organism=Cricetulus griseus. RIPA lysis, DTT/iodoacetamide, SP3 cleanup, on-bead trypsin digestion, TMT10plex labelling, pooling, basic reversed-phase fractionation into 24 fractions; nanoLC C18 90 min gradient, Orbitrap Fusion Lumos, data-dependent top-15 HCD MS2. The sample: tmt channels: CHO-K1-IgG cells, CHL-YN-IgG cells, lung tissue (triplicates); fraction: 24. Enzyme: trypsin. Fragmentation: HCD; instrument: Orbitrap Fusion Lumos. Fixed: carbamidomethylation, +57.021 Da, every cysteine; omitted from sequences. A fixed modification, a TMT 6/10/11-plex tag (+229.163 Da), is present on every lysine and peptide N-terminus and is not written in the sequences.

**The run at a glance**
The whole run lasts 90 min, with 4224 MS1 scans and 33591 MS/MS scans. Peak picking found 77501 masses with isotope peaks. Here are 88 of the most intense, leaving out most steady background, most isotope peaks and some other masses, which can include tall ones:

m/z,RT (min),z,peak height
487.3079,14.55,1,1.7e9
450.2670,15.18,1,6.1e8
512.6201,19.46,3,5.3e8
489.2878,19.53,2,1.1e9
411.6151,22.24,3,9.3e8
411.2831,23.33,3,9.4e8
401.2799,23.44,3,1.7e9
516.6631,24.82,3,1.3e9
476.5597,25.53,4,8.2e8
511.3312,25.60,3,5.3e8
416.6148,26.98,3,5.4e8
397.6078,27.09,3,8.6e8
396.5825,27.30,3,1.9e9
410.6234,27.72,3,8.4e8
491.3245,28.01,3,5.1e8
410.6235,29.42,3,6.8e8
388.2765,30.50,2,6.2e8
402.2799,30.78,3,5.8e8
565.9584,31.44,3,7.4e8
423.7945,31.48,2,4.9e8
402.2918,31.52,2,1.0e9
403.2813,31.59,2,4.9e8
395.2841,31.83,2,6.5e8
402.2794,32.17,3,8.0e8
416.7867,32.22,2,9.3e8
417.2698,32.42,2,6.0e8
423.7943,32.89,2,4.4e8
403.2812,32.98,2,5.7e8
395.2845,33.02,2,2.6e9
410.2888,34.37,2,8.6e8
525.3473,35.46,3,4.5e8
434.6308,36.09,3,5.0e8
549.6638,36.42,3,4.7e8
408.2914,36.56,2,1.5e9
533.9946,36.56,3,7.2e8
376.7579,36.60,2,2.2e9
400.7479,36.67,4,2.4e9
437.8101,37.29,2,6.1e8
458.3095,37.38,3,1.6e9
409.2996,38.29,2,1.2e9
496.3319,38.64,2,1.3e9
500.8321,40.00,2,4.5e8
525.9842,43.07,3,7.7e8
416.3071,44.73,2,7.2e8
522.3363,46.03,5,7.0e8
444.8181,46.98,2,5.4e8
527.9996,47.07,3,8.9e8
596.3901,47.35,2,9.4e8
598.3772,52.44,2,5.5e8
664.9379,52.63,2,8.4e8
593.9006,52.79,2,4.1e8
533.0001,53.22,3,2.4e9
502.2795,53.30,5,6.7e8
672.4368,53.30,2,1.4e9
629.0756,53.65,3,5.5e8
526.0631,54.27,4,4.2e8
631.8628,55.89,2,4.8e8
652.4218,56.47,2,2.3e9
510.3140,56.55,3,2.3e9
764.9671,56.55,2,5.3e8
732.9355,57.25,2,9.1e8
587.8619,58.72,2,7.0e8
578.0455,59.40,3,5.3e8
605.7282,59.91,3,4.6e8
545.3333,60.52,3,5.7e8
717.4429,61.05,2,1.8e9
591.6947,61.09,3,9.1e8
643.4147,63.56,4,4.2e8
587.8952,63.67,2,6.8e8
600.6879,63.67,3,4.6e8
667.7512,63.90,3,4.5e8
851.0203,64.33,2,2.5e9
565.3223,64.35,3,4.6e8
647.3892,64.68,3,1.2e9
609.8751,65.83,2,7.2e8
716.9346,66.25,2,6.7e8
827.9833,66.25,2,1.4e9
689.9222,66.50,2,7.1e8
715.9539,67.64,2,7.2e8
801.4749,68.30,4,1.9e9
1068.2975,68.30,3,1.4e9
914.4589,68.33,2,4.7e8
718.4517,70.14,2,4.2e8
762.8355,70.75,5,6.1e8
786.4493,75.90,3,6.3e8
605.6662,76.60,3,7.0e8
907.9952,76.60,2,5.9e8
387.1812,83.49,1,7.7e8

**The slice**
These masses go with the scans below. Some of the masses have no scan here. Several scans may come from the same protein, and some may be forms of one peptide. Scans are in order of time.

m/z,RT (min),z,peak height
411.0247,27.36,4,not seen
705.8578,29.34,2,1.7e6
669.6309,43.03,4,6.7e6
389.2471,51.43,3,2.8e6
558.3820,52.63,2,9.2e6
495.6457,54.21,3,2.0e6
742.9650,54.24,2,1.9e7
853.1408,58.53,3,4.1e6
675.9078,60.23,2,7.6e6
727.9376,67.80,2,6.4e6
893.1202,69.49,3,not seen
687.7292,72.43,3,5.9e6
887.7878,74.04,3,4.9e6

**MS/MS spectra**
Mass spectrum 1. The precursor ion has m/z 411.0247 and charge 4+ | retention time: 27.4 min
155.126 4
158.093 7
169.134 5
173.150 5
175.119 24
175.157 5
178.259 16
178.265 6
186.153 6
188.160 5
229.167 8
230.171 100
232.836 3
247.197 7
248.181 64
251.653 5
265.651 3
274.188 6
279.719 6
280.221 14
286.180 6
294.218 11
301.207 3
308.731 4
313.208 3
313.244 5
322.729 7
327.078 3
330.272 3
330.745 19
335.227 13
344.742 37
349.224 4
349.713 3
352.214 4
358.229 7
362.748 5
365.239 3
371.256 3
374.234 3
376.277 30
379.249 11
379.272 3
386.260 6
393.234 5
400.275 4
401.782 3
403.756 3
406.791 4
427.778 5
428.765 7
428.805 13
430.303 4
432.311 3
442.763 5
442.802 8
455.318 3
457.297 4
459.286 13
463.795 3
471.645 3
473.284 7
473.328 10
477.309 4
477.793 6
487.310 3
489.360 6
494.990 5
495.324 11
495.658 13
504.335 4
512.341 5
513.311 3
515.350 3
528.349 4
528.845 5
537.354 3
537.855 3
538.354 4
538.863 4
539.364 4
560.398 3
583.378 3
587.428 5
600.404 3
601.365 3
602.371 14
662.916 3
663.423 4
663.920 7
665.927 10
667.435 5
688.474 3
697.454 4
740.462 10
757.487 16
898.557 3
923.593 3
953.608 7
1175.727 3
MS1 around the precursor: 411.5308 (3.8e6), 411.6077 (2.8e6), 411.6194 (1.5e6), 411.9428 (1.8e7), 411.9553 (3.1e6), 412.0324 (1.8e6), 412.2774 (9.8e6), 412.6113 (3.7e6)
Putative peptide: KTPVPGKAR
Confidence: likely
Other possibilities: nothing close
From: small monomeric GTPase (Rap1b, G3GY22), if the peptide is right
Marked peaks:
- 158.093: y1-NH3
- 175.119: y1
- 230.171: whole tag
- 294.218: b1²⁺
- 344.742: b2²⁺
- 379.249: y5²⁺
- 442.802: b4²⁺
- 477.309: y7²⁺
- 587.428: b1
- 688.474: b2
- 740.462: y5-NH3
- 757.487: y5
- 953.608: y7

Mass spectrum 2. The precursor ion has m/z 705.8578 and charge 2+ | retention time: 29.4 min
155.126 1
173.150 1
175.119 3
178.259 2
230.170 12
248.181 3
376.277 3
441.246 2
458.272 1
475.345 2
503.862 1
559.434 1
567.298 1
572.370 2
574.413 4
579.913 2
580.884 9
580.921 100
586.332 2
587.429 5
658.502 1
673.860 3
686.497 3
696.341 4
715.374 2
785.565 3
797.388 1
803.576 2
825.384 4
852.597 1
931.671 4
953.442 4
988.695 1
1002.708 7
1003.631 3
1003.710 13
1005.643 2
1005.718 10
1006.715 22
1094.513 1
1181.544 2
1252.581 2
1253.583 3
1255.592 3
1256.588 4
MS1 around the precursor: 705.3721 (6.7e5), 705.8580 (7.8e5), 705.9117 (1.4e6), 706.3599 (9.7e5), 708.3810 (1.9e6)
Putative peptide: SSYEEQPSVR
Confidence: very likely
Other possibilities: nothing close
From: Transmembrane protein 231 (Tmem231, G3I4N6)
Marked peaks:
- 175.119: y1
- 230.170: whole tag
- 441.246: y4-NH3
- 458.272: y4
- 567.298: b3
- 586.332: y5
- 696.341: b4
- 715.374: y6
- 797.388: a5
- 825.384: b5
- 953.442: b6
- 1094.513: y9

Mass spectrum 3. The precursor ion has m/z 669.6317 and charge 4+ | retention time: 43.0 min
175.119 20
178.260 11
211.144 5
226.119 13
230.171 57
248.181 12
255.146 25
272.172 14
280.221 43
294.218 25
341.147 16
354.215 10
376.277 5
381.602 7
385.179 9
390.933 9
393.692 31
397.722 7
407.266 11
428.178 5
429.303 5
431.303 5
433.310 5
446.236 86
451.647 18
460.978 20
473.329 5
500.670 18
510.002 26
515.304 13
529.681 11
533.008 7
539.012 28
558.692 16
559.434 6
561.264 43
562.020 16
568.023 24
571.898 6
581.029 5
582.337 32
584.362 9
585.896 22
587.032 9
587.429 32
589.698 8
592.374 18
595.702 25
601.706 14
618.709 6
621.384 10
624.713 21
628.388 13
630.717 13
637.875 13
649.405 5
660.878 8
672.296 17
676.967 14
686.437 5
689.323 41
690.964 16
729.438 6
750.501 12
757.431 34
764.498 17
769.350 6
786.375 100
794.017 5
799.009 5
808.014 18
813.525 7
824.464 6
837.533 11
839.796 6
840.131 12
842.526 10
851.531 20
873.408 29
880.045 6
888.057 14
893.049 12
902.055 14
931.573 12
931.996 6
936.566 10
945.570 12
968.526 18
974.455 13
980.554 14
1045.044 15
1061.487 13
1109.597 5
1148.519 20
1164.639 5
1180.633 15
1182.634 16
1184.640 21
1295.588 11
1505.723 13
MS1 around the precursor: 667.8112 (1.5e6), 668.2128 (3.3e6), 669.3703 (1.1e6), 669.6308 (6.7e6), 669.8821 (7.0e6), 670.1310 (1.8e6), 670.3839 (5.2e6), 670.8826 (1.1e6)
Putative peptide: KPEKPLFSSTSPQDSSPR
Confidence: near certain
Other possibilities: nothing close
From: Nuclear factor 1 (Nfib, A0A8C2QKN9)
Marked peaks:
- 175.119: y1
- 211.144: int PL
- 226.119: int PQ
- 230.171: whole tag
- 255.146: y2-NH3
- 272.172: y2
- 294.218: b1²⁺
- 341.147: int PQD
- 385.179: y7-NH3²⁺
- 390.933: b4³⁺
- 393.692: y7²⁺
- 407.266: b3²⁺
- 428.178: int SPQD
- 446.236: y4
- 460.978: b6³⁺
- 510.002: b7³⁺
- 539.012: b8³⁺
- 559.434: a1
- 561.264: y5
- 568.023: b9³⁺
- 584.362: int PEK
- 585.896: b4²⁺
- 587.429: b1
- 601.706: b10³⁺
- 630.717: b11³⁺
- 672.296: y6-NH3
- 689.323: y6
- 690.964: b6²⁺
- 764.498: b7²⁺
- 769.350: y7-NH3
- 786.375: y7
- 799.009: b8-H2O²⁺
- 808.014: b8²⁺
- 813.525: b3
- 842.526: b9-H2O²⁺
- 851.531: b9²⁺
- 873.408: y8
- 893.049: b10-H2O²⁺
- 902.055: b10²⁺
- 931.996: y15²⁺
- 936.566: b11-H2O²⁺
- 945.570: b11²⁺
- 974.455: y9
- 1045.044: y17²⁺
- 1061.487: y10
- 1148.519: y11
- 1295.588: y12
- 1505.723: y14
Probably mixed in: EGVLEPNPVR (2+, m/z 669.88): b3 515.304, y5 582.337, b4 628.388, b5 757.431, y7 824.464, b7 968.526, y9 980.554

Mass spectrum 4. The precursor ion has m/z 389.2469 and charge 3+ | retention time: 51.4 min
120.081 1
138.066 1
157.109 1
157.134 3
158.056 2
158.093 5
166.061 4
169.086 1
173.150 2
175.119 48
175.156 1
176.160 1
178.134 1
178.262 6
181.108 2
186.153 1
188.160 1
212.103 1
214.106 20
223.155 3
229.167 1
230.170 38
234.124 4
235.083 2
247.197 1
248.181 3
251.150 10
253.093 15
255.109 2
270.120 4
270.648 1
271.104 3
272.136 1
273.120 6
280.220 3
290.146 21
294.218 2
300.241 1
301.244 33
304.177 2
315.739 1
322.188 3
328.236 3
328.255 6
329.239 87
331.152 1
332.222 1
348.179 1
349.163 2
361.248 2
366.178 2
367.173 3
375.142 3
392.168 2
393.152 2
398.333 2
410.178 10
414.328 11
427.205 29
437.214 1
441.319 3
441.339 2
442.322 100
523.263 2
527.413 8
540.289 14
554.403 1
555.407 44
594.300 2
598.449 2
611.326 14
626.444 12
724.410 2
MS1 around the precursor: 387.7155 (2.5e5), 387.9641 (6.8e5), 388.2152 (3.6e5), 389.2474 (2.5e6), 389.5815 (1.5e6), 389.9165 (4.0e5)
Putative peptide: VLLALHDR
Confidence: near certain
Other possibilities: nothing close
From: Set1/Ash2 histone methyltransferase complex subunit ASH2 (Ash2l, A0A9J7K455)
Marked peaks:
- 157.109: y1-H2O
- 158.093: y1-NH3
- 175.119: y1
- 214.106: y3²⁺
- 223.155: int LH-CO
- 230.170: whole tag
- 251.150: int LH
- 253.093: int HD
- 270.648: y4²⁺
- 272.136: y2-H2O
- 273.120: y2-NH3
- 290.146: y2
- 301.244: a1
- 322.188: int ALH
- 329.239: b1
- 366.178: int LHD
- 410.178: y3-NH3
- 414.328: a2
- 427.205: y3
- 437.214: int ALHD
- 442.322: b2
- 523.263: y4-NH3
- 527.413: a3
- 540.289: y4
- 555.407: b3
- 594.300: y5-NH3
- 598.449: a4
- 611.326: y5
- 626.444: b4
- 724.410: y6

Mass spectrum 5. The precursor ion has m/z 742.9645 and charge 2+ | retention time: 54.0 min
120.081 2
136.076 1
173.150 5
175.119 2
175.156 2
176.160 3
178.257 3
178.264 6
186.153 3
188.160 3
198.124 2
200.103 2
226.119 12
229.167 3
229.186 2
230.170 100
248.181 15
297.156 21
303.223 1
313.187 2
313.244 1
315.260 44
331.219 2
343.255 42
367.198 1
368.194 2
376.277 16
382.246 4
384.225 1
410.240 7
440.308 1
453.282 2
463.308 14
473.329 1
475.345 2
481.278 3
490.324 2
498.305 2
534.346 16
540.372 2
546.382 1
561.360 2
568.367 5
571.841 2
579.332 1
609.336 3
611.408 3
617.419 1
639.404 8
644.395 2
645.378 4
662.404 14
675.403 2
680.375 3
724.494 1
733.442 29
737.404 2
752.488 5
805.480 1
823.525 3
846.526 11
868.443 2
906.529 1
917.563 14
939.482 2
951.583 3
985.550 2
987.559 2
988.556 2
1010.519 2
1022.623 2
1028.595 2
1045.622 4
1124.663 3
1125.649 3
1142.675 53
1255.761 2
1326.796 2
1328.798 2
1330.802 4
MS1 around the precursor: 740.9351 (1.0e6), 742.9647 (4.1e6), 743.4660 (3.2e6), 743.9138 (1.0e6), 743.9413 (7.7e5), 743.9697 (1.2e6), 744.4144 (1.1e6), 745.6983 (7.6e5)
Putative peptide: IPQAIAQASK
Confidence: near certain
Other possibilities: nothing close
From: NADH dehydrogenase [ubiquinone] 1 alpha subcomplex subunit 9, mitochondrial (Ndufa9, G3GUK6)
Marked peaks:
- 198.124: int PQ-CO
- 200.103: int QA
- 226.119: int PQ
- 230.170: whole tag
- 297.156: int PQA
- 313.187: int QAI
- 315.260: a1
- 343.255: b1
- 376.277: y1
- 384.225: int QAIA
- 410.240: int PQAI
- 440.308: b2
- 463.308: y2
- 481.278: int PQAIA
- 534.346: y3
- 540.372: a3
- 568.367: b3
- 571.841: y9²⁺
- 609.336: int PQAIAQ
- 611.408: a4
- 639.404: b4
- 644.395: y4-H2O
- 645.378: y4-NH3
- 662.404: y4
- 724.494: a5
- 733.442: y5
- 752.488: b5
- 823.525: b6
- 846.526: y6
- 917.563: y7
- 951.583: b7
- 1022.623: b8
- 1028.595: y8-NH3
- 1045.622: y8
- 1124.663: y9-H2O
- 1125.649: y9-NH3
- 1142.675: y9

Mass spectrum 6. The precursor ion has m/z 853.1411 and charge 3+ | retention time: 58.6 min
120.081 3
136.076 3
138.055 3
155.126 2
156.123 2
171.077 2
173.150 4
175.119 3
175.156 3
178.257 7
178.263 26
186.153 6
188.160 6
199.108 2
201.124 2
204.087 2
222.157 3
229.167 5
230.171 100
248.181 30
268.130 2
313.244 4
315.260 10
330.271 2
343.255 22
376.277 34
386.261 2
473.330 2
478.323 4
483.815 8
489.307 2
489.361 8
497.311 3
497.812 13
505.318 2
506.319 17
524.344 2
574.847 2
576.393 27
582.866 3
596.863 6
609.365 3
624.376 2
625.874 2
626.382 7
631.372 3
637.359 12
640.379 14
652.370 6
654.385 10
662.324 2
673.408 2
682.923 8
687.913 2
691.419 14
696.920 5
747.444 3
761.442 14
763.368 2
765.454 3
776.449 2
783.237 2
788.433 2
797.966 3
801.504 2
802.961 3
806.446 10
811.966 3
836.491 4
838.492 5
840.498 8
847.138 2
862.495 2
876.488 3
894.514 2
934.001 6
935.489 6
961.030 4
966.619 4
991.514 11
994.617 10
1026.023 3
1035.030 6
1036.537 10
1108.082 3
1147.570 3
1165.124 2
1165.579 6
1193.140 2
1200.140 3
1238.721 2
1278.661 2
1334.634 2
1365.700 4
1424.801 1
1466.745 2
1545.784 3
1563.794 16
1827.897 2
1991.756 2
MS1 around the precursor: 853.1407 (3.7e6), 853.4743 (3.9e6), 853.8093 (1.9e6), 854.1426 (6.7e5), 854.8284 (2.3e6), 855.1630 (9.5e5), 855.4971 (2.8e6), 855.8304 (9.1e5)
Putative peptide: LYMKPTSLETEDDSIK
Confidence: near certain
Other possibilities: nothing close
From: Elongator complex protein 2 (Elp2, A0A8C2LN87)
Marked peaks:
- 136.076: Y immonium
- 199.108: int PT
- 201.124: int SL
- 230.171: whole tag
- 315.260: a1
- 343.255: b1
- 376.277: y1
- 478.323: a2
- 489.307: int MK
- 489.361: y2
- 497.812: b4²⁺
- 506.319: b2
- 576.393: y3
- 596.863: b6²⁺
- 609.365: a3
- 631.372: b7-H2O²⁺
- 637.359: b3
- 640.379: b7²⁺
- 652.370: int YMK
- 673.408: y4-H2O
- 687.913: b8-H2O²⁺
- 691.419: y4
- 696.920: b8²⁺
- 761.442: b9²⁺
- 788.433: y5-H2O
- 802.961: b10-H2O²⁺
- 806.446: y5
- 811.966: b10²⁺
- 847.138: precursor-H2O³⁺
- 876.488: b11²⁺
- 934.001: b12²⁺
- 935.489: y6
- 961.030: y13²⁺
- 966.619: a4
- 991.514: b13²⁺
- 994.617: b4
- 1026.023: b14-H2O²⁺
- 1035.030: b14²⁺
- 1036.537: y7
- 1108.082: y15²⁺
- 1147.570: y8-H2O
- 1165.579: y8
- 1278.661: y9
- 1365.700: y10
- 1466.745: y11
- 1545.784: y12-H2O
- 1563.794: y12

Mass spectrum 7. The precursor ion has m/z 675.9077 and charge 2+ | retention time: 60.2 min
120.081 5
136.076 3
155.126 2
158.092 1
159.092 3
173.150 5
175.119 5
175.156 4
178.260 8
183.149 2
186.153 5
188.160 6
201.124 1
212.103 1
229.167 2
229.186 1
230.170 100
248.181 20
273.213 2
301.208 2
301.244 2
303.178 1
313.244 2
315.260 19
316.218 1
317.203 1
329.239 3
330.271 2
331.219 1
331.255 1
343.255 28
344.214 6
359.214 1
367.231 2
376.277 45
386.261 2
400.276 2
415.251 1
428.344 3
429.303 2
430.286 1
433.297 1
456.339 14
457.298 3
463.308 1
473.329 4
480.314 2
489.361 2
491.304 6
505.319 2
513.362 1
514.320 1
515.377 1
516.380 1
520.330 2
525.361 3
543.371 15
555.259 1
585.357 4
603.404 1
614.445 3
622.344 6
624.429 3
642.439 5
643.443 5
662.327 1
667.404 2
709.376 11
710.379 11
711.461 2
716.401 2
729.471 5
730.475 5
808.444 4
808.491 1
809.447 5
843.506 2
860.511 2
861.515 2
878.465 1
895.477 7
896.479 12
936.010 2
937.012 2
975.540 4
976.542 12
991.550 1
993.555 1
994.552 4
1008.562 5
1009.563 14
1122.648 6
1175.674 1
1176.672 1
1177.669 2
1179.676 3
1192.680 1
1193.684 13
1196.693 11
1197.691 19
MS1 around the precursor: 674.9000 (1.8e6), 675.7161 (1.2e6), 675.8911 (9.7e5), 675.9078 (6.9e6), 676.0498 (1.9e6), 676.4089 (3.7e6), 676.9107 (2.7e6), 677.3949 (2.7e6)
Putative peptide: LLSVSMDK
Confidence: near certain
Other possibilities: nothing close
From: Elongator complex protein 2 (Elp2, A0A8C2LN87)
Marked peaks:
- 230.170: whole tag
- 315.260: a1
- 343.255: b1
- 376.277: y1
- 428.344: a2
- 456.339: b2
- 491.304: y2
- 515.377: a3
- 525.361: b3-H2O
- 543.371: b3
- 614.445: a4
- 622.344: y3
- 624.429: b4-H2O
- 642.439: b4
- 709.376: y4
- 711.461: b5-H2O
- 729.471: b5
- 808.444: y5
- 860.511: b6
- 895.477: y6
- 975.540: b7
- 1008.562: y7

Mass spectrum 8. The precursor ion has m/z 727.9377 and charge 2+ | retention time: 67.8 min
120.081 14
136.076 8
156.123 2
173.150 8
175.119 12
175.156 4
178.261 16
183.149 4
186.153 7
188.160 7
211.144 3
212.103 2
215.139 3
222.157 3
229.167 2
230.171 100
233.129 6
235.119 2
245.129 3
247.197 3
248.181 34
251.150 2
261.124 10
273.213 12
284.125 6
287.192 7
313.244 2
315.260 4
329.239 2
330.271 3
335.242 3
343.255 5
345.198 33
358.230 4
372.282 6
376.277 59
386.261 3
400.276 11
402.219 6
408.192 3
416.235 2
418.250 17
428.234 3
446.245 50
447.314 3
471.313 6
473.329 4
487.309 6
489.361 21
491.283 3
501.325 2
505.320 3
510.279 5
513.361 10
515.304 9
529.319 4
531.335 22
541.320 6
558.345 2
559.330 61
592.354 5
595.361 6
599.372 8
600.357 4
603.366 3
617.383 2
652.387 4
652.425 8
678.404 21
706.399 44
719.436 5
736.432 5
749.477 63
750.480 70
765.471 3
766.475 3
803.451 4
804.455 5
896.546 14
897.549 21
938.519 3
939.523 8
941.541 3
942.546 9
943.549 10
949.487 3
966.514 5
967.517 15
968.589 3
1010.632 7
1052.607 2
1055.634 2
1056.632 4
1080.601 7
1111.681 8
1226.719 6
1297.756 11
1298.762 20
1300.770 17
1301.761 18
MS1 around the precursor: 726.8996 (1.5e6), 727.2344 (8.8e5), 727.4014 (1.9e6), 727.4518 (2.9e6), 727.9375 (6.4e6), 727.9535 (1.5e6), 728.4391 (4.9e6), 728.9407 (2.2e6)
Putative peptide: DTLFPYIK
Confidence: near certain
Other possibilities: nothing close
From: Enolase-phosphatase E1 (Enoph1, G3I784)
Marked peaks:
- 120.081: F immonium
- 136.076: Y immonium
- 230.171: whole tag
- 345.198: b1
- 376.277: y1
- 408.192: int FPY
- 418.250: a2
- 428.234: b2-H2O
- 446.245: b2
- 489.361: y2
- 505.320: y6²⁺
- 531.335: a3
- 541.320: b3-H2O
- 559.330: b3
- 652.425: y3
- 678.404: a4
- 706.399: b4
- 749.477: y4
- 803.451: b5
- 896.546: y5
- 938.519: a6
- 966.514: b6

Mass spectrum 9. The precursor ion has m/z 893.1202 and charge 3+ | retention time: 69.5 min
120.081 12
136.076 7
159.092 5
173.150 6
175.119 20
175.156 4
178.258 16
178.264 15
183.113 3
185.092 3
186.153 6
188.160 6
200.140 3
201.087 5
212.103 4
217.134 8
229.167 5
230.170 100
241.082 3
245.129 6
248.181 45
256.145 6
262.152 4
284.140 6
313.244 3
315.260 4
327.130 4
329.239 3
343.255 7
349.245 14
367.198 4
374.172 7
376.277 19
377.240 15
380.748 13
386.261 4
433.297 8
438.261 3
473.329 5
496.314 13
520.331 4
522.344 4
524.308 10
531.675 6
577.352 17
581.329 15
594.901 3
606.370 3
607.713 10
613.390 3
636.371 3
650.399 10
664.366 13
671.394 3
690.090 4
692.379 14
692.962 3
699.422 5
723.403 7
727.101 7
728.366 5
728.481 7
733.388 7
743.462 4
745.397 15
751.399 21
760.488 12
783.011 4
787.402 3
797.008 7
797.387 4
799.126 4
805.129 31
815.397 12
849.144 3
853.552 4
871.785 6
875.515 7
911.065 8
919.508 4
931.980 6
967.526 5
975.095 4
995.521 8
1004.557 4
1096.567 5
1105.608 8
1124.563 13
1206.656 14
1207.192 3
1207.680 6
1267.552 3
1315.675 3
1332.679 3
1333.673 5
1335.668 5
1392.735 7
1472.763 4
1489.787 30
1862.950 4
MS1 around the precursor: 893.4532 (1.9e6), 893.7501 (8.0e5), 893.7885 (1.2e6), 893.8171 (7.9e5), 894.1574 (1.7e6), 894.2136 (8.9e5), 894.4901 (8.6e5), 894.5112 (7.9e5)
Putative peptide: FFGM(ox)SPFEPWTTEDKVER
Confidence: near certain
Other possibilities: nothing close
From: NADH dehydrogenase [ubiquinone] 1 alpha subcomplex subunit 9, mitochondrial (Ndufa9, G3GUK6)
Marked peaks:
- 120.081: F immonium
- 159.092: W immonium
- 175.119: y1
- 230.170: whole tag
- 349.245: a1
- 374.172: int PFE
- 377.240: b1
- 380.748: y4²⁺
- 438.261: y5²⁺
- 496.314: a2
- 524.308: b2
- 581.329: b3
- 664.366: b4-CH4SO
- 728.366: b4
- 743.462: y4-NH3
- 745.397: y10²⁺
- 751.399: b5-CH4SO
- 760.488: y4
- 787.402: a5
- 797.387: b5-H2O
- 815.397: b5
- 871.785: precursor-CH4SO³⁺
- 875.515: y5
- 931.980: y13²⁺
- 995.521: b7-CH4SO
- 1004.557: y6
- 1105.608: y7
- 1124.563: b8-CH4SO
- 1206.656: y8
- 1392.735: y9
- 1472.763: y10-NH3
- 1489.787: y10
- 1862.950: y13

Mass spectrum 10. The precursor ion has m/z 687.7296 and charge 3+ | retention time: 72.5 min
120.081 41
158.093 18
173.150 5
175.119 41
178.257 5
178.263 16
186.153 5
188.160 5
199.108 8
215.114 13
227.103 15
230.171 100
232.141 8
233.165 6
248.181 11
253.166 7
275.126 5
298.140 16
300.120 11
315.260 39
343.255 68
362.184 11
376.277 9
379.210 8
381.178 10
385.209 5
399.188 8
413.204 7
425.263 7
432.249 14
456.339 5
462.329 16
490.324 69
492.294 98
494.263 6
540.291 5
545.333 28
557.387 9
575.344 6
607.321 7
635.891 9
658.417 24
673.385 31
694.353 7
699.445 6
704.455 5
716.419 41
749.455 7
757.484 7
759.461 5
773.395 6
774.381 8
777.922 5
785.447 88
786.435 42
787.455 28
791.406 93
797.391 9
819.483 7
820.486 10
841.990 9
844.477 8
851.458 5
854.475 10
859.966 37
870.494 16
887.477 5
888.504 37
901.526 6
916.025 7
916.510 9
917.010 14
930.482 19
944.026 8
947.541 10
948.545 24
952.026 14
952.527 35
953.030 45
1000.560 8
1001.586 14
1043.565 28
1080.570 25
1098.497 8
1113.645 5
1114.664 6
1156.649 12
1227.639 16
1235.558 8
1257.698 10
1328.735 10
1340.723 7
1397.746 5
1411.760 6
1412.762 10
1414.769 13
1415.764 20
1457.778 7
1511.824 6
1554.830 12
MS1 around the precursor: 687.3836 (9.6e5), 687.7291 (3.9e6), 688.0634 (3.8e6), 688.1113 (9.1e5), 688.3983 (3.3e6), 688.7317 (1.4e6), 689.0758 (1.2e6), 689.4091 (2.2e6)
Putative peptide: LFPEATIIRPSDIFGR
Confidence: near certain
Other possibilities: nothing close
From: NADH dehydrogenase [ubiquinone] 1 alpha subcomplex subunit 9, mitochondrial (Ndufa9, G3GUK6)
Marked peaks:
- 120.081: F immonium
- 158.093: y1-NH3
- 175.119: y1
- 199.108: int PE-CO
- 215.114: y2-NH3
- 227.103: int PE
- 230.171: whole tag
- 232.141: y2
- 298.140: int PEA
- 300.120: int PSD
- 315.260: a1
- 343.255: b1
- 362.184: y3-NH3
- 379.210: y3
- 399.188: int PEAT
- 413.204: int PSDI
- 462.329: a2
- 490.324: b2
- 492.294: y4
- 607.321: y5
- 635.891: b9²⁺
- 673.385: y12²⁺
- 694.353: y6
- 716.419: b4
- 759.461: a5
- 773.395: y7-H2O
- 774.381: y7-NH3
- 777.922: y14-NH3²⁺
- 785.447: b12²⁺
- 786.435: y14²⁺
- 787.455: b5
- 791.406: y7
- 841.990: b13²⁺
- 851.458: y15-NH3²⁺
- 859.966: y15²⁺
- 870.494: b6-H2O
- 888.504: b6
- 930.482: y8-NH3
- 944.026: b15²⁺
- 1001.586: b7
- 1043.565: y9-NH3
- 1114.664: b8
- 1156.649: y10-NH3
- 1257.698: y11-NH3
- 1328.735: y12-NH3
- 1457.778: y13-NH3
- 1554.830: y14-NH3

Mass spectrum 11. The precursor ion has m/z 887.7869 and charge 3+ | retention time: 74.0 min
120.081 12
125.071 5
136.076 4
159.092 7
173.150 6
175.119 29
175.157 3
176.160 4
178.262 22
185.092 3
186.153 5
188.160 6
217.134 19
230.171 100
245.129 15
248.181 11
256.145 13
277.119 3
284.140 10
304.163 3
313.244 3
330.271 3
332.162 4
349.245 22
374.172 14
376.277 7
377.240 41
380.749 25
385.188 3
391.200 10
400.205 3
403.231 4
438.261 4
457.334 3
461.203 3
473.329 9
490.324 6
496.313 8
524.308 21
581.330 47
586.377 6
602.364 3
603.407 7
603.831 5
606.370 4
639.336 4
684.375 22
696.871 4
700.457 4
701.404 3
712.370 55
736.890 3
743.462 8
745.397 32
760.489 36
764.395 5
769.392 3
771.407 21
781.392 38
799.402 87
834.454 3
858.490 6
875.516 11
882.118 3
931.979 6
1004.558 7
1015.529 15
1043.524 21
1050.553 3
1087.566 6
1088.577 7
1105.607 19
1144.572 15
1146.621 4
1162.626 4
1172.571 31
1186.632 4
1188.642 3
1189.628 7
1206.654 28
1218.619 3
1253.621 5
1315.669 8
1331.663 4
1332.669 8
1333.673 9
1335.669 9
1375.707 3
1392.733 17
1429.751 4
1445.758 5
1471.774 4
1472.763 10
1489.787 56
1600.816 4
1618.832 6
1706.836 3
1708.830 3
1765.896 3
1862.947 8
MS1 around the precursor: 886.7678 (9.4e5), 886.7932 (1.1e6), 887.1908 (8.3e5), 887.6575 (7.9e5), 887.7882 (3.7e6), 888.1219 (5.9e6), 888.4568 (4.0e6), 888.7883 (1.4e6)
Compared with scan 9, this peptide measures about 16.00 Da lighter. Shared peaks include that scan's y6, y7, y8, y9, y10, y10²⁺, y13 and y13²⁺. Shifted by that mass: scan 9's b4 to 712.370, b5 to 799.402.
Putative peptide: FFGMSPFEPWTTEDKVER
Confidence: near certain
Other possibilities: nothing close
From: NADH dehydrogenase [ubiquinone] 1 alpha subcomplex subunit 9, mitochondrial (Ndufa9, G3GUK6)
Marked peaks:
- 120.081: F immonium
- 159.092: W immonium
- 175.119: y1
- 185.092: int SP
- 217.134: int PF-CO
- 230.171: whole tag
- 245.129: int PF
- 256.145: int PW-CO
- 277.119: int FE
- 284.140: int PW
- 304.163: y2
- 332.162: int SPF
- 349.245: a1
- 374.172: int PFE
- 377.240: b1
- 380.749: y4²⁺
- 385.188: int PWT
- 403.231: y3
- 438.261: y5²⁺
- 457.334: int KV
- 461.203: int SPFE
- 496.313: a2
- 524.308: b2
- 581.330: b3
- 586.377: int KVE
- 603.831: y8²⁺
- 684.375: a4
- 696.871: y9²⁺
- 701.404: int EDKV
- 712.370: b4
- 736.890: y10-NH3²⁺
- 743.462: y4-NH3
- 745.397: y10²⁺
- 760.489: y4
- 771.407: a5
- 781.392: b5-H2O
- 799.402: b5
- 858.490: y5-NH3
- 875.516: y5
- 882.118: precursor-NH3³⁺
- 931.979: y13²⁺
- 1004.558: y6
- 1015.529: a7
- 1043.524: b7
- 1088.577: y7-NH3
- 1105.607: y7
- 1144.572: a8
- 1172.571: b8
- 1188.642: y8-H2O
- 1189.628: y8-NH3
- 1206.654: y8
- 1375.707: y9-NH3
- 1392.733: y9
- 1471.774: y10-H2O
- 1472.763: y10-NH3
- 1489.787: y10
- 1600.816: y11-H2O
- 1618.832: y11
- 1765.896: y12
- 1862.947: y13

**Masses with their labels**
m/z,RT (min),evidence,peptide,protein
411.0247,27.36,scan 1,KTPVPGKAR (uncertain),"Rap1b, if the peptide is right"
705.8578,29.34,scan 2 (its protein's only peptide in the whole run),SSYEEQPSVR,Tmem231 (rests on one peptide)
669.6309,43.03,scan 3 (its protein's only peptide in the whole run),KPEKPLFSSTSPQDSSPR,Nfib (rests on one peptide)
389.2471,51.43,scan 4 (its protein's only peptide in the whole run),VLLALHDR,Ash2l (rests on one peptide)
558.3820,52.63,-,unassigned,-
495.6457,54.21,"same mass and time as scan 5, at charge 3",IPQAIAQASK,Ndufa9
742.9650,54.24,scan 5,IPQAIAQASK,Ndufa9
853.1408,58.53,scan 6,LYMKPTSLETEDDSIK,Elp2
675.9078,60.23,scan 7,LLSVSMDK,Elp2
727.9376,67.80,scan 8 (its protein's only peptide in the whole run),DTLFPYIK,Enoph1 (rests on one peptide)
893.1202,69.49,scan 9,FFGM(ox)SPFEPWTTEDKVER,Ndufa9
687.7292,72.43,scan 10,LFPEATIIRPSDIFGR,Ndufa9
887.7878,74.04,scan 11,FFGMSPFEPWTTEDKVER,Ndufa9

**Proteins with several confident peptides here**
- Scans 5, 9, 10 and 11: 3 peptides of NADH dehydrogenase [ubiquinone] 1 alpha subcomplex subunit 9, mitochondrial (Ndufa9, G3GUK6). These scans cover residues 148-157, 194-209 and 304-321 of its 377 residues.
- Scans 6 and 7: 2 peptides of Elongator complex protein 2 (Elp2, A0A8C2LN87). These scans cover residues 238-253 and 306-313 of its 833 residues.